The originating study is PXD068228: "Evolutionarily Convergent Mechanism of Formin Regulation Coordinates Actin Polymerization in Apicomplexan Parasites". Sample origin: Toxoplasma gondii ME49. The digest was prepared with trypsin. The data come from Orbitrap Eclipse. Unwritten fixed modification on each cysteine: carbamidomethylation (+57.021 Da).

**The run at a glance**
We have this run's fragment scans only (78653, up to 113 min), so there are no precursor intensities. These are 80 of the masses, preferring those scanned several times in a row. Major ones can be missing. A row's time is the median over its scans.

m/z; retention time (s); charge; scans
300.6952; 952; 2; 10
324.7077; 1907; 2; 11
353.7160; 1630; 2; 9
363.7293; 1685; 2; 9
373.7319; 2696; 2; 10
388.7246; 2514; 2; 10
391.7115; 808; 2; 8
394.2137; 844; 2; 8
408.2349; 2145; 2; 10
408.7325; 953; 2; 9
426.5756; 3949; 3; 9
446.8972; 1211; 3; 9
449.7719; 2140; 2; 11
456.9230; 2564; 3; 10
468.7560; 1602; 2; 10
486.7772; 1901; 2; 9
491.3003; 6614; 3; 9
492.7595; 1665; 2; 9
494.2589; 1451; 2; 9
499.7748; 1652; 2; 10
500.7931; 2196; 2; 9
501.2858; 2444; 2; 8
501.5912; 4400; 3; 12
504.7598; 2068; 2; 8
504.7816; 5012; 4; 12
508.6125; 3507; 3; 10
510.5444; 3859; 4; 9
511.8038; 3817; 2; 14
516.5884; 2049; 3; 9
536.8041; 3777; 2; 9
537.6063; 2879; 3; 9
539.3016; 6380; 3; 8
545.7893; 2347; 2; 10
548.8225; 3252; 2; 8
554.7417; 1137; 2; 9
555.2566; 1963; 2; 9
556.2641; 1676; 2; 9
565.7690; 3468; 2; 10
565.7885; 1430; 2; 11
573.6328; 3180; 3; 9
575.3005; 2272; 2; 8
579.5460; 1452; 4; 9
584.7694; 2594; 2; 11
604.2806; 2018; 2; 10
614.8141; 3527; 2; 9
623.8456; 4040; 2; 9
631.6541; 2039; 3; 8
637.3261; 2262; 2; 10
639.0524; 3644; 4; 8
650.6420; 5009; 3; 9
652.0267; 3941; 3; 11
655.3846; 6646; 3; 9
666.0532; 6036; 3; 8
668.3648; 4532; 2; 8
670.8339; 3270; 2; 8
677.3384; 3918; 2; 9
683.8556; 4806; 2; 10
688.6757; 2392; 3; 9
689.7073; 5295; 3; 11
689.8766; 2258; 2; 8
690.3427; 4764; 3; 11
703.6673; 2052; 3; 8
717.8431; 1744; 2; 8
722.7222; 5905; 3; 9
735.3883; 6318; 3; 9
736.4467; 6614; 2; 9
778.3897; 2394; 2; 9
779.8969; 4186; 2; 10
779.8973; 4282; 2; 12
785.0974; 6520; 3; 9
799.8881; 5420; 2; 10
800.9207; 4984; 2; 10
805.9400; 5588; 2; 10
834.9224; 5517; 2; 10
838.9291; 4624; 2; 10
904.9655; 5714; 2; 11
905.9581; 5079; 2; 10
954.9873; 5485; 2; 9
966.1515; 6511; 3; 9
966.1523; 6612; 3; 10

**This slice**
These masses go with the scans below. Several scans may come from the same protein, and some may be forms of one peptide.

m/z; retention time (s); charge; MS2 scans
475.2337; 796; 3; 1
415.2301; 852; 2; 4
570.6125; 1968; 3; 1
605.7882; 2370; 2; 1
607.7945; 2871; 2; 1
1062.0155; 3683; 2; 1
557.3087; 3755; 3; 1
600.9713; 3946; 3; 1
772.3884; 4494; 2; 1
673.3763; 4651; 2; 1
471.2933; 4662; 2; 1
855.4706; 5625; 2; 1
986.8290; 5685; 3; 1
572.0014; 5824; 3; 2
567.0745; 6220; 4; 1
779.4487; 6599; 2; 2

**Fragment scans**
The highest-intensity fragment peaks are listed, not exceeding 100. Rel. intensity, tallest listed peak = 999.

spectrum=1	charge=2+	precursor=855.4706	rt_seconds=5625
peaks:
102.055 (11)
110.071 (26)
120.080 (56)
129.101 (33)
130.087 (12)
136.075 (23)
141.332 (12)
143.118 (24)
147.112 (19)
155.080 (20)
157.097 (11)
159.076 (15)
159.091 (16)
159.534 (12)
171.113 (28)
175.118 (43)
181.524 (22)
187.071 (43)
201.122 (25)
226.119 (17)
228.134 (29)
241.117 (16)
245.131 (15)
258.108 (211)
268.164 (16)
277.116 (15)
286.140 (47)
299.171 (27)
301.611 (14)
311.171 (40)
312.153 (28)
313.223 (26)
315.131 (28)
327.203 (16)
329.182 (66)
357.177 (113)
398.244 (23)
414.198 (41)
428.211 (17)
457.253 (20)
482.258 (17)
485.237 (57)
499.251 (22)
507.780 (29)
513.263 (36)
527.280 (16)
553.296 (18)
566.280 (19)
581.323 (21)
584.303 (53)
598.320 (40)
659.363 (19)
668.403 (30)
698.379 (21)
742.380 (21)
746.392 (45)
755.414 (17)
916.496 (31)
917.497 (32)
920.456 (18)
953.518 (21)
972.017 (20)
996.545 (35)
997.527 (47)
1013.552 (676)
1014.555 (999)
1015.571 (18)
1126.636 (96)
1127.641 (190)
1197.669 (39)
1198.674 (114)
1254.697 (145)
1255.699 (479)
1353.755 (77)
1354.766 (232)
Labelled peaks: y1 = 175.118 | y5 = 659.363 | y6 = 746.392 | y8 = 916.496 | y9 = 1013.552 | y10 = 1126.636 | y11 = 1197.669 | y12 = 1254.697 | y13 = 1353.755 | b2 = 187.071 | b3 = 258.108 | b4 = 357.177 | b6 = 513.263 | b7 = 584.303 | y3-NH3 = 457.253 | a2 = 159.076 | a4 = 329.182 | int(VGA) = 228.134 | int(LPG) = 268.164 | int(DAV) = 286.140 | int(AVVG) = 327.203 | imm W = 159.091 | y8 13C = 917.497
Top hit: ADAVVGALPGLSGQWIR
Match confidence: 99%
Next best: none
From: AT hook motif-containing protein (TGRH88_048950, A0A7J6JWL6)

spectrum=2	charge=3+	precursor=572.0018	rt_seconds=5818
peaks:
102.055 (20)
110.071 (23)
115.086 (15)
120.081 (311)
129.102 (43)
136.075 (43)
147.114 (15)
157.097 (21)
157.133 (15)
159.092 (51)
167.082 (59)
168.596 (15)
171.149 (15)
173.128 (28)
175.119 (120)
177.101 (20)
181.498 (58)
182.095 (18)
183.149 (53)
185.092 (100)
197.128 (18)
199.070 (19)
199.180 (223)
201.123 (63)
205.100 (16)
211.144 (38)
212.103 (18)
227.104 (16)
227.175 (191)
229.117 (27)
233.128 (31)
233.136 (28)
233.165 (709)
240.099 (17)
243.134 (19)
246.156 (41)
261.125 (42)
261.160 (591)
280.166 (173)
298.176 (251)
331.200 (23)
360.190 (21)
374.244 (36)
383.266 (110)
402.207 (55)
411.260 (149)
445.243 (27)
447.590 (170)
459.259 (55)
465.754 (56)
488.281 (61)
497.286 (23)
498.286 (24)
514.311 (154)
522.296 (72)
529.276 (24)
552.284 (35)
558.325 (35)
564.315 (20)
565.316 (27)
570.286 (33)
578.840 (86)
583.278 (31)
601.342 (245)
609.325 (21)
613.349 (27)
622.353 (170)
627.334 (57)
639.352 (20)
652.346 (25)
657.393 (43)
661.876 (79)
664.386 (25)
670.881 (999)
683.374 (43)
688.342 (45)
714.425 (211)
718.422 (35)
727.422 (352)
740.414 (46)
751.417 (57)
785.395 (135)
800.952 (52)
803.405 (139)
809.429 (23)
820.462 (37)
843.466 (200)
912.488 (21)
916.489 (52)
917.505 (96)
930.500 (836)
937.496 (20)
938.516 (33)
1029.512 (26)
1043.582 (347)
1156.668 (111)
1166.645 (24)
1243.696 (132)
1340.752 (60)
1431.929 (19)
Labelled peaks: y1 = 175.119 | y4 = 514.311 | y5 = 601.342 | y6 = 714.425 | y7 = 843.466 | y8 = 930.500 | y8(2+) = 465.754 | y9 = 1043.582 | y9(2+) = 522.296 | y10 = 1156.668 | y10(2+) = 578.840 | y11 = 1243.696 | y11(2+) = 622.353 | y12 = 1340.752 | y12(2+) = 670.881 | y12(3+) = 447.590 | y13(2+) = 727.422 | y14(2+) = 800.952 | b2 = 261.160 | b3 = 374.244 | b5 = 558.325 | y4-NH3 = 497.286 | y8-H2O = 912.488 | y11-H2O(2+) = 613.349 | y12-H2O(2+) = 661.876 | y13-H2O(2+) = 718.422 | a2 = 233.165 | int(PS-CO) = 157.097 | int(PS-H2O) = 167.082 | int(SL-CO) = 173.128 | int(LP-CO) = 183.149 | int(PS) = 185.092 | int(LI-CO) = 199.180 | int(SL) = 201.123 | int(LP) = 211.144 | int(PN) = 212.103 | int(LI) = 227.175 | int(EL) = 243.134 | int(LPS-H2O) = 280.166 | int(LPS) = 298.176 | int(LPSL) = 411.260 | int(FLPS) = 445.243 | int(PSLISE) = 627.334 | imm E = 102.055 | imm F = 120.081
Top hit: LFLPSLISELSPNKR
Match confidence: 99%
Next best: none
From: AT hook motif-containing protein (TGRH88_048950, A0A7J6JWL6)

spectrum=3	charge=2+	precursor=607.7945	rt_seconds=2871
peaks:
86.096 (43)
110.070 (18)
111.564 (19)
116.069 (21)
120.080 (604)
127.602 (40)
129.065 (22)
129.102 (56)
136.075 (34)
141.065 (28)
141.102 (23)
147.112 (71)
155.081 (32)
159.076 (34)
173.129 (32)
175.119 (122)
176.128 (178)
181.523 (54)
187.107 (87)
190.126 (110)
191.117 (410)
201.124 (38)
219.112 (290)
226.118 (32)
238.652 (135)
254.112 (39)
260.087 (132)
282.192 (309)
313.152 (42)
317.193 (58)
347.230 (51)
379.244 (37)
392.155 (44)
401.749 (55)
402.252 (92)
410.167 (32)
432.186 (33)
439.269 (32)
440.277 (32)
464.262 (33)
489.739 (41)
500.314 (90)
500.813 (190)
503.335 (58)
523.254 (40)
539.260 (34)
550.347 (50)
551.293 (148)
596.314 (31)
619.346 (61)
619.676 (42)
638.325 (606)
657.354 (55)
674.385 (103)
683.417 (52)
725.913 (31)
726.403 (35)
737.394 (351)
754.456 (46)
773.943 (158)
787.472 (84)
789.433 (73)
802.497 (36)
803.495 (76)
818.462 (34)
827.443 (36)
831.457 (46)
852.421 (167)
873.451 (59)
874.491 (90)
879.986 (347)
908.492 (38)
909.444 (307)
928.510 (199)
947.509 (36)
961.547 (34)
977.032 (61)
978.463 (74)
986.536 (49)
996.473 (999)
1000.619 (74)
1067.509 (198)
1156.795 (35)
Labelled peaks: y1 = 175.119 | y3 = 317.193 | y4 = 464.262 | y5 = 551.293 | y6 = 638.325 | y7 = 737.394 | y8 = 852.421 | y9 = 909.444 | y10 = 996.473 | y11 = 1067.509 | b2 = 219.112 | y10-H2O = 978.463 | y10-H2O(2+) = 489.739 | a2 = 191.117 | int(AS-H2O) = 141.065 | int(AS) = 159.076 | int(VS) = 187.107 | int(SGD) = 260.087 | imm F = 120.080
Top hit: FASGDVSSFAAR
Match confidence: 99%
Next best: none
From: AT hook motif-containing protein (TGRH88_048950, A0A7J6JWL6)

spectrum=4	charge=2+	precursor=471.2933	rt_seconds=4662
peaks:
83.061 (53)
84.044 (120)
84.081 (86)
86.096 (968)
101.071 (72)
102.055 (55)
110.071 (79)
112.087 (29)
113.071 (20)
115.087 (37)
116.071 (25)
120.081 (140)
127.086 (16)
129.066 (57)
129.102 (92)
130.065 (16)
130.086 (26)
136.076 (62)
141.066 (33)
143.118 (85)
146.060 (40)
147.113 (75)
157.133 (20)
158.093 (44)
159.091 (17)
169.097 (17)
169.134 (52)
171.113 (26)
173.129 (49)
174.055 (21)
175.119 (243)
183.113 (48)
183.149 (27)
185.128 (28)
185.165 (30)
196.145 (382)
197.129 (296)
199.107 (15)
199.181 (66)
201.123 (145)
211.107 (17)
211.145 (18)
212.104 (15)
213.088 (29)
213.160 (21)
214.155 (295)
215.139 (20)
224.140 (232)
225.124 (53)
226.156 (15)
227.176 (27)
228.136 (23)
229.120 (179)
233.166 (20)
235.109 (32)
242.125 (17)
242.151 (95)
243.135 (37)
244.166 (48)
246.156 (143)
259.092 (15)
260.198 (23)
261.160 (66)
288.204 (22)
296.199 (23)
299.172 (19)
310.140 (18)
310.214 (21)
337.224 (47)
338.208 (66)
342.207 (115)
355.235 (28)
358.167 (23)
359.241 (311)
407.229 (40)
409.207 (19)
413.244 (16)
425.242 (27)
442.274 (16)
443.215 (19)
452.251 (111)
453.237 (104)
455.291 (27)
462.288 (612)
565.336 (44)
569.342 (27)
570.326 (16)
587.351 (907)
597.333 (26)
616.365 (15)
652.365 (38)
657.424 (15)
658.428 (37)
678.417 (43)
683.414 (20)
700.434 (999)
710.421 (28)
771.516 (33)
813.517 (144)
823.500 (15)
Labelled peaks: y1 = 175.119 | y2 = 246.156 | y3 = 359.241 | y5 = 587.351 | y6 = 700.434 | y7 = 813.517 | b2 = 242.151 | b3 = 355.235 | y1-NH3 = 158.093 | y5-H2O = 569.342 | y5-NH3 = 570.326 | y6-NH3 = 683.414 | y6-NH3(2+) = 342.207 | b2-H2O = 224.140 | b2-NH3 = 225.124 | b3-H2O = 337.224 | b3-NH3 = 338.208 | b4-H2O = 452.251 | b4-NH3 = 453.237 | b5-H2O = 565.336 | b6-H2O = 678.417 | a1 = 101.071 | a2 = 214.155 | precursor-H2O(2+) = 462.288 | int(LA-CO) = 157.133 | int(LA) = 185.128 | int(LL-CO) = 199.181 | int(LD-CO) = 201.123 | int(LL) = 227.176 | int(LD) = 229.120 | imm Q-NH3 = 84.044 | imm L/I = 86.096 | imm R-NH3 = 112.087
Top hit: QLLDILAR
Match confidence: 99%
Next best: none
From: AT hook motif-containing protein (TGRH88_048950, A0A7J6JWL6)

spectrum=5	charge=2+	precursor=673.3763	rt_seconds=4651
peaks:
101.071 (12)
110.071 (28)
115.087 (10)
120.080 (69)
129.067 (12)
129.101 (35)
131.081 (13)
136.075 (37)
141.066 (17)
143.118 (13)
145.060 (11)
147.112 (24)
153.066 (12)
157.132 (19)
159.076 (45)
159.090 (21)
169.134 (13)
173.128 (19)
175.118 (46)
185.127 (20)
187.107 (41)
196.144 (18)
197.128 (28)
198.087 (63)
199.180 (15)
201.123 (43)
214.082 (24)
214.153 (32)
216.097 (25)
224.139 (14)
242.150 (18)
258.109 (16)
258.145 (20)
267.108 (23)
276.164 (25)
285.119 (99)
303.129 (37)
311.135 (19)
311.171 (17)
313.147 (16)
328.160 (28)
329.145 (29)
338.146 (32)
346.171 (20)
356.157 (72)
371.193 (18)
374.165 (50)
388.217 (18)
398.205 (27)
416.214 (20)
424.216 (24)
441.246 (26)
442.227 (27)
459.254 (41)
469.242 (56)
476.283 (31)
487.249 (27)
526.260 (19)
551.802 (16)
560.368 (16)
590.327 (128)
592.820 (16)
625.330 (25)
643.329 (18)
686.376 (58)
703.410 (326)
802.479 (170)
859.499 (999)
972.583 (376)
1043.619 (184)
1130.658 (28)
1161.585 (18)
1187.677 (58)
Labelled peaks: y1 = 175.118 | y2 = 276.164 | y4 = 476.283 | y5 = 590.327 | y6 = 703.410 | y7 = 802.479 | y8 = 859.499 | y9 = 972.583 | y10 = 1043.619 | y11 = 1130.658 | y12 = 1187.677 | b2 = 159.076 | b3 = 216.097 | b4 = 303.129 | b5 = 374.165 | b6 = 487.249 | b8 = 643.329 | y4-NH3 = 459.254 | y6-NH3 = 686.376 | b2-H2O = 141.066 | b3-H2O = 198.087 | b4-H2O = 285.119 | b5-H2O = 356.157 | b6-H2O = 469.242 | b7-H2O = 526.260 | b8-H2O = 625.330 | a2 = 131.081 | a5 = 346.171 | int(SG) = 145.060 | int(AL-CO) = 157.132 | int(SL-CO) = 173.128 | int(AL) = 185.127 | int(SL) = 201.123 | int(ALG) = 242.150 | int(NSLT) = 416.214
Top hit: ASGSALGVLNSLTR
Match confidence: 99%
Next best: none
From: AT hook motif-containing protein (TGRH88_048950, A0A7J6JWL6)

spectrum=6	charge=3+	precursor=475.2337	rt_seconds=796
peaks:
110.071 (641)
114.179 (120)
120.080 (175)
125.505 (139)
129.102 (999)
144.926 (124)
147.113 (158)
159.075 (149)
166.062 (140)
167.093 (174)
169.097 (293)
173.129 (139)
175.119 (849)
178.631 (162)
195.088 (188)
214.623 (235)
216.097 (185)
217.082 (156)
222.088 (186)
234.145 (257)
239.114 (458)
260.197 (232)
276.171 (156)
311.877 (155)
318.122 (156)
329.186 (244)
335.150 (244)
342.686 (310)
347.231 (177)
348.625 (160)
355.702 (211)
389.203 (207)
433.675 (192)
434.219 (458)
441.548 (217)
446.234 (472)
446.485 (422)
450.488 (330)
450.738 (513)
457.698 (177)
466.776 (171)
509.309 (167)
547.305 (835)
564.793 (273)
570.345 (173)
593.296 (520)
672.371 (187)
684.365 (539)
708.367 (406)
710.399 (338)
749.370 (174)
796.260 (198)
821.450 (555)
Labelled peaks: y1 = 175.119 | y2 = 335.150 | y3 = 434.219 | y4 = 547.305 | y5 = 684.365 | y5(2+) = 342.686 | y11(2+) = 593.296 | b2 = 239.114 | y2-NH3 = 318.122 | int(GTG) = 216.097 | imm H = 110.071
Top hit: THGTGSAQHLVCR
Match confidence: 99%
Next best: none
From: AT hook motif-containing protein (TGRH88_048950, A0A7J6JWL6)

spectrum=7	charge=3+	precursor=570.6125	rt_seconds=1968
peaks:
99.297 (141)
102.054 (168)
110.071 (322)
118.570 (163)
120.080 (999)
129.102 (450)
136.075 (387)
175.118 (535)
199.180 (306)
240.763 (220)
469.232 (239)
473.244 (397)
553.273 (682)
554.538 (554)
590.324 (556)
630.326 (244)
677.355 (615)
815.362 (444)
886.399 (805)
Labelled peaks: y1 = 175.118 | y6 = 590.324 | y7 = 677.355 | b9 = 815.362 | b10 = 886.399 | imm E = 102.054 | imm F = 120.080
Top hit: AGASGREDAAFSGASSLR
Match confidence: 90%
Next best: none
From: AT hook motif-containing protein (TGRH88_048950, A0A7J6JWL6)

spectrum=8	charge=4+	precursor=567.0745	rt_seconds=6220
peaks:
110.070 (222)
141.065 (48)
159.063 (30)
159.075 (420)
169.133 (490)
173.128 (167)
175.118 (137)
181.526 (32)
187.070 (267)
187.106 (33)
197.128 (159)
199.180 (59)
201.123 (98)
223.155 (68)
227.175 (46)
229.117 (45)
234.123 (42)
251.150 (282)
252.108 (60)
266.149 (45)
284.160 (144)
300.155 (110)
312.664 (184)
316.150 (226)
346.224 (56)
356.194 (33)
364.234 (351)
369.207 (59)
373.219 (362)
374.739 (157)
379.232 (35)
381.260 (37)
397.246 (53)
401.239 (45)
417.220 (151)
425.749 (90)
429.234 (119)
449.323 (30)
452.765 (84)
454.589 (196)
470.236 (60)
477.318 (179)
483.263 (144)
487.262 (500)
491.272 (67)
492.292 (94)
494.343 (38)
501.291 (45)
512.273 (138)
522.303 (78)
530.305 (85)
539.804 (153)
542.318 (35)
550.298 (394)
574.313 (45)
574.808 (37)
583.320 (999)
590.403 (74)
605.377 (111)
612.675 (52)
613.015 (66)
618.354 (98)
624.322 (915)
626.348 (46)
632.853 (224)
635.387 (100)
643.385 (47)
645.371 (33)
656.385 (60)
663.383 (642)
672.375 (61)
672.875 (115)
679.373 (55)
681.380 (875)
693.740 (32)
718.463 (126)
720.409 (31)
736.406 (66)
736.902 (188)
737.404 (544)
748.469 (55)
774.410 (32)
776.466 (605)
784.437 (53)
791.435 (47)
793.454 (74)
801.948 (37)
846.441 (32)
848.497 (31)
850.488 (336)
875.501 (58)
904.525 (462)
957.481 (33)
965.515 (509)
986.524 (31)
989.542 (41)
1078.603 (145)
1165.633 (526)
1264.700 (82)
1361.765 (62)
Labelled peaks: y1 = 175.118 | y3 = 373.219 | y4 = 487.262 | y5 = 624.322 | y5(2+) = 312.664 | y6 = 737.404 | y6(2+) = 369.207 | y7 = 850.488 | y7(2+) = 425.749 | y8 = 965.515 | y8(2+) = 483.263 | y9 = 1078.603 | y9(2+) = 539.804 | y10 = 1165.633 | y10(2+) = 583.320 | y11 = 1264.700 | y11(2+) = 632.853 | y12 = 1361.765 | y12(2+) = 681.380 | y12(3+) = 454.589 | y14(2+) = 801.948 | y16(3+) = 618.354 | y18(3+) = 693.740 | b2 = 187.070 | b3 = 300.155 | b5 = 550.298 | b6 = 663.383 | b7 = 776.466 | b8 = 904.525 | b8(2+) = 452.765 | b9(2+) = 501.291 | y3-NH3 = 356.194 | y4-NH3 = 470.236 | y10-H2O(2+) = 574.313 | y10-NH3(2+) = 574.808 | y12-H2O(2+) = 672.375 | y13-H2O(2+) = 736.406 | y13-NH3(2+) = 736.902 | b6-H2O = 645.371 | b9-H2O(2+) = 492.292 | b10-NH3(2+) = 542.318 | a2 = 159.075 | a5 = 522.303 | a6 = 635.387 | a7 = 748.469 | int(PV-CO) = 169.133 | int(SL-CO) = 173.128 | int(VS) = 187.106 | int(PV) = 197.128 | int(LL-CO) = 199.180 | int(SL) = 201.123 | int(LH-CO) = 223.155 | int(LL) = 227.175 | int(LD) = 229.117 | int(LH) = 251.150 | int(HN) = 252.108 | int(PVS-H2O) = 266.149 | int(PVS) = 284.160 | int(SLD) = 316.150 | int(LLH) = 364.234 | int(PVSL) = 397.246 | int(SLDL) = 429.234 | int(LLHL) = 477.318 | int(PVSLD) = 512.273 | imm H = 110.070
Top hit: DALLHLLQPVSLDLLHNPTR
Match confidence: 99%
Next best: none
From: AT hook motif-containing protein (TGRH88_048950, A0A7J6JWL6)

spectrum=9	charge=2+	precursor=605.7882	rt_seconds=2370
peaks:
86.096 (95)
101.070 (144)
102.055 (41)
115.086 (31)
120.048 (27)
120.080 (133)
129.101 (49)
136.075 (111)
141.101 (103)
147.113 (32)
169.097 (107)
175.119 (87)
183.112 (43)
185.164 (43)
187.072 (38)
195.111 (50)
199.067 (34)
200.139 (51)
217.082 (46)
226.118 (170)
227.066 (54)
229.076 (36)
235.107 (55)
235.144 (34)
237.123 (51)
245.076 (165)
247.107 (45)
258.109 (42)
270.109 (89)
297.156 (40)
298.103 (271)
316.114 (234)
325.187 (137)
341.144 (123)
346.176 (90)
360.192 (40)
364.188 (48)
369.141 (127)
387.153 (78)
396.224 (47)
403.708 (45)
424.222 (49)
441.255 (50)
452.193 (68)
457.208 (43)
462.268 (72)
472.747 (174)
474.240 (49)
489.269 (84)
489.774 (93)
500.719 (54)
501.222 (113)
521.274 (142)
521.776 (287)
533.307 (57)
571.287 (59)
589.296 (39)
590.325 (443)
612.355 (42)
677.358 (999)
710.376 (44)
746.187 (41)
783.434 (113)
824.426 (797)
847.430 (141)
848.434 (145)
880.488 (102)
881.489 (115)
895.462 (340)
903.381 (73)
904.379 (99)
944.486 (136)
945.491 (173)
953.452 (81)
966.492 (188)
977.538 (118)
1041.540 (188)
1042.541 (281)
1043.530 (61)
Compared with scan 7, the neutral mass is about 499.25 Da lighter. The peaks in common include that scan's y1, y6 and y7. Shifted by that mass: scan 7's b9 to 316.114 (b3 here), b10 to 387.153 (b4 here).
Labelled peaks: y1 = 175.119 | y4 = 462.268 | y5 = 533.307 | y6 = 590.325 | y7 = 677.358 | y8 = 824.426 | y9 = 895.462 | y10 = 966.492 | b2 = 245.076 | b3 = 316.114 | b4 = 387.153 | y8-H2O(2+) = 403.708 | b2-H2O = 227.066 | b3-H2O = 298.103 | b4-H2O = 369.141 | a1 = 102.055 | a2 = 217.082 | int(DA) = 187.072 | int(FS) = 235.107 | int(DAA) = 258.109 | imm L/I = 86.096 | imm F = 120.080
Top hit: EDAAFSGASSLR
Match confidence: 99%
Next best: none
From: AT hook motif-containing protein (TGRH88_048950, A0A7J6JWL6)

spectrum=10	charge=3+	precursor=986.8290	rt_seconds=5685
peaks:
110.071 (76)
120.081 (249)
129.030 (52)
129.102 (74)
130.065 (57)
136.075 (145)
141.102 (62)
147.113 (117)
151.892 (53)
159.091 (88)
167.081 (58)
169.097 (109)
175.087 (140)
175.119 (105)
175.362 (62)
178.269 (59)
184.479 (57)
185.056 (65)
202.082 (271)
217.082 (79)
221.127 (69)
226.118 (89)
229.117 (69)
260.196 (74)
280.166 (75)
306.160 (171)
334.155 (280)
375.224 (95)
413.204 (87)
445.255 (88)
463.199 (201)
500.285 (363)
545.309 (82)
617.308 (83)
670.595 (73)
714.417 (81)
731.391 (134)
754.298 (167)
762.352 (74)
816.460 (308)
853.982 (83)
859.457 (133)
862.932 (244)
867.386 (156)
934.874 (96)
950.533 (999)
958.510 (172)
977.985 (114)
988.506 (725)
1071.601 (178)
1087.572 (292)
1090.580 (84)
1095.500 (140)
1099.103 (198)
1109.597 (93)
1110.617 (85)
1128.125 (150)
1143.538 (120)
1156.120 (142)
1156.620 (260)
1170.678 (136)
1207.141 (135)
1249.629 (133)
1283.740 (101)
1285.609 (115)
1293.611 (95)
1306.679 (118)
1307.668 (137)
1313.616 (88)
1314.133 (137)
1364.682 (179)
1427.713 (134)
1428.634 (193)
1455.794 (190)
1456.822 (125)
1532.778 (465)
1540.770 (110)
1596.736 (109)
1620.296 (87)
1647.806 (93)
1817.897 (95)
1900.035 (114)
Labelled peaks: y1 = 147.113 | y2 = 260.196 | y3 = 375.224 | y6 = 731.391 | y7 = 859.457 | y8 = 958.510 | y9 = 1071.601 | y10 = 1170.678 | y11 = 1283.740 | y13 = 1455.794 | y17 = 1900.035 | y17(2+) = 950.533 | y20(2+) = 1099.103 | y22(2+) = 1156.120 | b2 = 202.082 | y1-H2O = 129.102 | y20-NH3(2+) = 1090.580 | y27-NH3(2+) = 1427.713 | b2-NH3 = 185.056 | int(GPA) = 226.118 | int(PPHI) = 445.255 | int(PPHIGD) = 617.308 | imm H = 110.071 | y22(2+) 13C = 1156.620
Top hit: SNTDETGGPAEPPHIGDIVIVQNLEDLK
Match confidence: 99%
Next best: none
From: AT hook motif-containing protein (TGRH88_048950, A0A7J6JWL6)

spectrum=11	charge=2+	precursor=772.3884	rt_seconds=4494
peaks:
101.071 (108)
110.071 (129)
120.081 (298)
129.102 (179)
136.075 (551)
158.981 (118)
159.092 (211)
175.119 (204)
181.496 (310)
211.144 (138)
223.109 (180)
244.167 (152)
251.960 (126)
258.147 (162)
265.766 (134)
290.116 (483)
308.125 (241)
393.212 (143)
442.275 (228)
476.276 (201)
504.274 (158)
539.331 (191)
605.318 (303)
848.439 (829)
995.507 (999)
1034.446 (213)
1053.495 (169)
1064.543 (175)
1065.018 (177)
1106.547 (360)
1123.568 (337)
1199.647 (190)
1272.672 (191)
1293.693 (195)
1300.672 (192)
Labelled peaks: y4 = 476.276 | y5 = 605.318 | y8 = 848.439 | y9 = 995.507 | y10 = 1123.568 | b3 = 308.125 | y1-H2O = 129.102 | y2-H2O = 258.147 | y10-NH3 = 1106.547 | b3-H2O = 290.116 | a2 = 223.109 | imm Q = 101.071 | imm F = 120.081 | imm Y = 136.075
Top hit: YSGLQFGSVESLEK
Match confidence: 99%
Next best: none
From: AT hook motif-containing protein (TGRH88_048950, A0A7J6JWL6)

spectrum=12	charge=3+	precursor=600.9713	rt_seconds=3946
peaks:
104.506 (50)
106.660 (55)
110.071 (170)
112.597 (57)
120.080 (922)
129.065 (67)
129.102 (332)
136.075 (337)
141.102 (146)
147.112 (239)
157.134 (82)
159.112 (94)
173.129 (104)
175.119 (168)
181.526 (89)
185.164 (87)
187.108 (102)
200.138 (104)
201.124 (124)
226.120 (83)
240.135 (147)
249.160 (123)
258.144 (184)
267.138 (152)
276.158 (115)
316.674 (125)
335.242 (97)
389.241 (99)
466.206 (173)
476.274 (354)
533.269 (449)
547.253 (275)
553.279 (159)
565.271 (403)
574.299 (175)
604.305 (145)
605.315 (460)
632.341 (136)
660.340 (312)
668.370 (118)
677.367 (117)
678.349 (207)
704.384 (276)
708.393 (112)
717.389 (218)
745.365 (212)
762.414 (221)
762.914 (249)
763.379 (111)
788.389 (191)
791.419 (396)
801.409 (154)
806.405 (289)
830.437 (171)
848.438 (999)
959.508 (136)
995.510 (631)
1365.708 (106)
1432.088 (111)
Relative to scan 11, the neutral mass is about 257.13 Da heavier. Shared peaks include that scan's y4, y5, y8 and y9.
Labelled peaks: y1 = 147.112 | y2 = 276.158 | y3 = 389.241 | y4 = 476.274 | y5 = 605.315 | y6 = 704.384 | y7 = 791.419 | y8 = 848.438 | y9 = 995.510 | b2 = 258.144 | b5 = 565.271 | b6 = 678.349 | b7 = 806.405 | b14(2+) = 763.379 | y1-H2O = 129.102 | y8-H2O = 830.437 | y10-H2O(2+) = 553.279 | b2-H2O = 240.135 | b5-H2O = 547.253 | b6-H2O = 660.340 | b7-H2O = 788.389 | int(SV-CO) = 159.112 | int(SL-CO) = 173.129 | int(SV) = 187.108 | int(SL) = 201.124 | imm F = 120.080 | imm Y = 136.075
Top hit: EKYSGLQFGSVESLEK
Match confidence: 99%
Next best: none
From: AT hook motif-containing protein (TGRH88_048950, A0A7J6JWL6)

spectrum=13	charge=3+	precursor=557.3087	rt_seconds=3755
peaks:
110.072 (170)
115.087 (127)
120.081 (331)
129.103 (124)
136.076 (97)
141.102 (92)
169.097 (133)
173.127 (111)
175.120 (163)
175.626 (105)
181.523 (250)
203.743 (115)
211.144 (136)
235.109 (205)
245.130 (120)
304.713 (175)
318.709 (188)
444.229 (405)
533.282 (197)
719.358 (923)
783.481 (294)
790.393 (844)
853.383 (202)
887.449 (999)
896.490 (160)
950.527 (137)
Labelled peaks: y1 = 175.120 | y4 = 533.282 | y6 = 719.358 | y7 = 790.393 | y8 = 887.449 | y8(2+) = 444.229 | b6(2+) = 318.709 | b7 = 783.481 | a2 = 173.127 | int(PA-CO) = 141.102 | int(PA) = 169.097 | int(PL) = 211.144 | int(PF) = 245.130 | imm F = 120.081
Top hit: VTKPLPFPAGEMQVR
Match confidence: 90%
Next best: none
From: AT hook motif-containing protein (TGRH88_048950, A0A7J6JWL6)

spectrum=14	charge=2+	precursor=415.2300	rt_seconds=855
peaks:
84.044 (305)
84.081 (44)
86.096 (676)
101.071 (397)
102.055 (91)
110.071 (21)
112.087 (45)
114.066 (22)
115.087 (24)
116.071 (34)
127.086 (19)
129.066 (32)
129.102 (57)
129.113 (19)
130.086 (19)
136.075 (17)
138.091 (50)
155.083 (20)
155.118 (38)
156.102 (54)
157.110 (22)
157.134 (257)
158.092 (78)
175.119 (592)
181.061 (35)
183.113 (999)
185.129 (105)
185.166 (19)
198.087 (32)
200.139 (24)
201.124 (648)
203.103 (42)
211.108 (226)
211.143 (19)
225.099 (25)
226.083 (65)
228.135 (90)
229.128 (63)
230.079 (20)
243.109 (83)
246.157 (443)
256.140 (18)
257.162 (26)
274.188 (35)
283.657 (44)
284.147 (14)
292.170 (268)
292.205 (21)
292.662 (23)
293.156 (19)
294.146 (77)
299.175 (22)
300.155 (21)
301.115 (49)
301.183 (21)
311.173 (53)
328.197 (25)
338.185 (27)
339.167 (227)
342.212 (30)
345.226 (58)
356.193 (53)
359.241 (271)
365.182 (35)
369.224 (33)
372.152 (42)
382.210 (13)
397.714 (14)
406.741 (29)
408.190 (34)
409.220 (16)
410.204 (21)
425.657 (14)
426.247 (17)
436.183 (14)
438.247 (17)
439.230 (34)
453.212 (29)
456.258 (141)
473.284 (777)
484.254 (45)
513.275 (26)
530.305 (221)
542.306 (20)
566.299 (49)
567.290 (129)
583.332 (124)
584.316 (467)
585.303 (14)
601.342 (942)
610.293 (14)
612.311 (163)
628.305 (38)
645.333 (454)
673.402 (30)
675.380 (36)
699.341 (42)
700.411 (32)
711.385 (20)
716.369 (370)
Labelled peaks: y1 = 175.119 | y2 = 274.188 | y3 = 345.226 | y5 = 530.305 | y6 = 645.333 | y7 = 716.369 | b2 = 185.129 | b3 = 300.155 | y1-H2O = 157.110 | y1-NH3 = 158.092 | y2-NH3 = 257.162 | y3-NH3 = 328.197 | y5-NH3 = 513.275 | y6-NH3 = 628.305 | y7-NH3 = 699.341 | a2 = 157.134 | int(ADN) = 301.115 | int(NAAV) = 356.193 | int(ADNA) = 372.152 | imm L/I = 86.096 | imm R-NH3 = 112.087 | imm R = 129.113
Top hit: LADNAAVR
Match confidence: 95%
Next best: none
From: AT hook motif-containing protein (TGRH88_048950, A0A7J6JWL6)
Likely co-fragmented peptide: EVQNLAR [z=2] - y2 = 246.157 | y3 = 359.241 | y4 = 473.284 | y5 = 601.342 | y6 = 700.411

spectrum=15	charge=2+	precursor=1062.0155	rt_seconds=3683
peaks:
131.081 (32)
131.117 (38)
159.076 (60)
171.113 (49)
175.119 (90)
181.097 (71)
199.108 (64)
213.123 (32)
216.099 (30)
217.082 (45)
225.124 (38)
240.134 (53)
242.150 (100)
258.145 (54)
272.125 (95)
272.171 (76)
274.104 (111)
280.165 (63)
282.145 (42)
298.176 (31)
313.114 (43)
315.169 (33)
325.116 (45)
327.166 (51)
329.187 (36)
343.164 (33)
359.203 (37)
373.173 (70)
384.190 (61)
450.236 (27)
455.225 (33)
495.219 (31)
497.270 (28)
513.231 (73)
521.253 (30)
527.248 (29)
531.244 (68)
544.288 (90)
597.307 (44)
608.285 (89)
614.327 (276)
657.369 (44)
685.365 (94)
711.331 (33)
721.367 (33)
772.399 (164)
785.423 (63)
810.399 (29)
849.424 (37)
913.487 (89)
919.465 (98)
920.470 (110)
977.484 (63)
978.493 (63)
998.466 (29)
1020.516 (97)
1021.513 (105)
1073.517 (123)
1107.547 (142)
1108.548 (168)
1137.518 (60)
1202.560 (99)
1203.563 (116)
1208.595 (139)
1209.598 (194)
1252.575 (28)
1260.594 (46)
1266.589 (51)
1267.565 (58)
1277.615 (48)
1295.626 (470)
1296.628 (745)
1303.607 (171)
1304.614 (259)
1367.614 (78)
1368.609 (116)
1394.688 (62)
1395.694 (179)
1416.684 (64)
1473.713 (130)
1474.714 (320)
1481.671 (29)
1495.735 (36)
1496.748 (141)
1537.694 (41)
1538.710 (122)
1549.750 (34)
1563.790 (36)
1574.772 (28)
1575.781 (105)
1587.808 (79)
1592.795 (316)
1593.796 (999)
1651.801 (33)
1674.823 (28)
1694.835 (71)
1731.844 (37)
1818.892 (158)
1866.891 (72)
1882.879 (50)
Labelled peaks: y1 = 175.119 | y2 = 272.171 | y3 = 359.203 | y6 = 614.327 | y7 = 685.365 | y8 = 772.399 | y9 = 919.465 | y10 = 1020.516 | y11 = 1107.547 | y12 = 1208.595 | y13 = 1295.626 | y14 = 1394.688 | y15 = 1495.735 | y16 = 1592.795 | b2 = 159.076 | b3 = 258.145 | b4 = 315.169 | b6 = 531.244 | y6-NH3 = 597.307 | y13-H2O = 1277.615 | y16-H2O = 1574.772 | y16-NH3 = 1575.781 | b3-H2O = 240.134 | b6-H2O = 513.231 | b8-H2O = 711.331 | b9-H2O = 810.399 | b11-H2O = 998.466 | a2 = 131.081 | int(VGD) = 272.125 | int(GDT) = 274.104 | int(PTV-H2O) = 280.165 | int(PTV) = 298.176 | int(APSA) = 327.166 | int(AVGD) = 343.164 | int(VGDT) = 373.173 | y9 13C = 920.470 | y10 13C = 1021.513 | y11 13C = 1108.548 | y12 13C = 1209.598 | y13 13C = 1296.628
Top hit: SAVGDTPTVSTSTFSAPSASPR
Match confidence: 99%
Next best: none
From: AT hook motif-containing protein (TGRH88_048950, A0A7J6JWL6)

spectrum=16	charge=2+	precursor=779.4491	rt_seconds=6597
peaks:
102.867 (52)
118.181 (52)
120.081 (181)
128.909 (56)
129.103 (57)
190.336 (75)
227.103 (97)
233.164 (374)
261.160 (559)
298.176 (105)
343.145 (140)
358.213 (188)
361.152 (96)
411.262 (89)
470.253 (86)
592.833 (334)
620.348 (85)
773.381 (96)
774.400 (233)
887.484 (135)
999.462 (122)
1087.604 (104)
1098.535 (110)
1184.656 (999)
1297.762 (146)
Against scan 2, the neutral mass is about 156.10 Da lighter. The peaks in common include scan 2's b2. Shifted by that mass: that scan's y4 to 358.213 (y3 here), y8 to 774.400 (y7 here), y9 to 887.484 (y8 here), y11 to 1087.604 (y10 here), y12 to 1184.656 (y11 here).
Labelled peaks: y3 = 358.213 | y7 = 774.400 | y8 = 887.484 | y10 = 1087.604 | y11 = 1184.656 | y11(2+) = 592.833 | b2 = 261.160 | b12 = 1297.762 | y1-H2O = 129.103 | a2 = 233.164 | int(LPS) = 298.176 | int(LPSL) = 411.262 | imm F = 120.081
Top hit: LFLPSLISELSPNK
Match confidence: 99%
Next best: none
From: AT hook motif-containing protein (TGRH88_048950, A0A7J6JWL6)

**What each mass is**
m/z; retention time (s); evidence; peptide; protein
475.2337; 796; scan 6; THGTGSAQHLVCR; AT hook motif-containing protein (A0A7J6JWL6)
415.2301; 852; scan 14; LADNAAVR; AT hook motif-containing protein (A0A7J6JWL6)
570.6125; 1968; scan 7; AGASGREDAAFSGASSLR; AT hook motif-containing protein (A0A7J6JWL6)
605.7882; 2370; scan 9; EDAAFSGASSLR; AT hook motif-containing protein (A0A7J6JWL6)
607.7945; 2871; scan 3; FASGDVSSFAAR; AT hook motif-containing protein (A0A7J6JWL6)
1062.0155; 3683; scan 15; SAVGDTPTVSTSTFSAPSASPR; AT hook motif-containing protein (A0A7J6JWL6)
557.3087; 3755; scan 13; VTKPLPFPAGEMQVR; AT hook motif-containing protein (A0A7J6JWL6)
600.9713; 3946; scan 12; EKYSGLQFGSVESLEK; AT hook motif-containing protein (A0A7J6JWL6)
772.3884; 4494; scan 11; YSGLQFGSVESLEK; AT hook motif-containing protein (A0A7J6JWL6)
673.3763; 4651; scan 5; ASGSALGVLNSLTR; AT hook motif-containing protein (A0A7J6JWL6)
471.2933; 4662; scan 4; QLLDILAR; AT hook motif-containing protein (A0A7J6JWL6)
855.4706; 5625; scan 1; ADAVVGALPGLSGQWIR; AT hook motif-containing protein (A0A7J6JWL6)
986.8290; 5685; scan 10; SNTDETGGPAEPPHIGDIVIVQNLEDLK; AT hook motif-containing protein (A0A7J6JWL6)
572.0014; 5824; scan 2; LFLPSLISELSPNKR; AT hook motif-containing protein (A0A7J6JWL6)
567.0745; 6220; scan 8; DALLHLLQPVSLDLLHNPTR; AT hook motif-containing protein (A0A7J6JWL6)
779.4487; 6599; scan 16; LFLPSLISELSPNK; AT hook motif-containing protein (A0A7J6JWL6)

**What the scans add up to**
- Scans 1, 2, 3, 4, 5, 6, 7, 8, 9, 10, 11, 12, 13, 14, 15 and 16: 16 peptides of AT hook motif-containing protein (TGRH88_048950, A0A7J6JWL6). These scans cover residues 2060-2100, 2108-2122, 2126-2139, 2148-2171, 2275-2314, 2395-2411, 2421-2440, 2480-2487, 2566-2577 and 2664-2678 of its 3801 residues.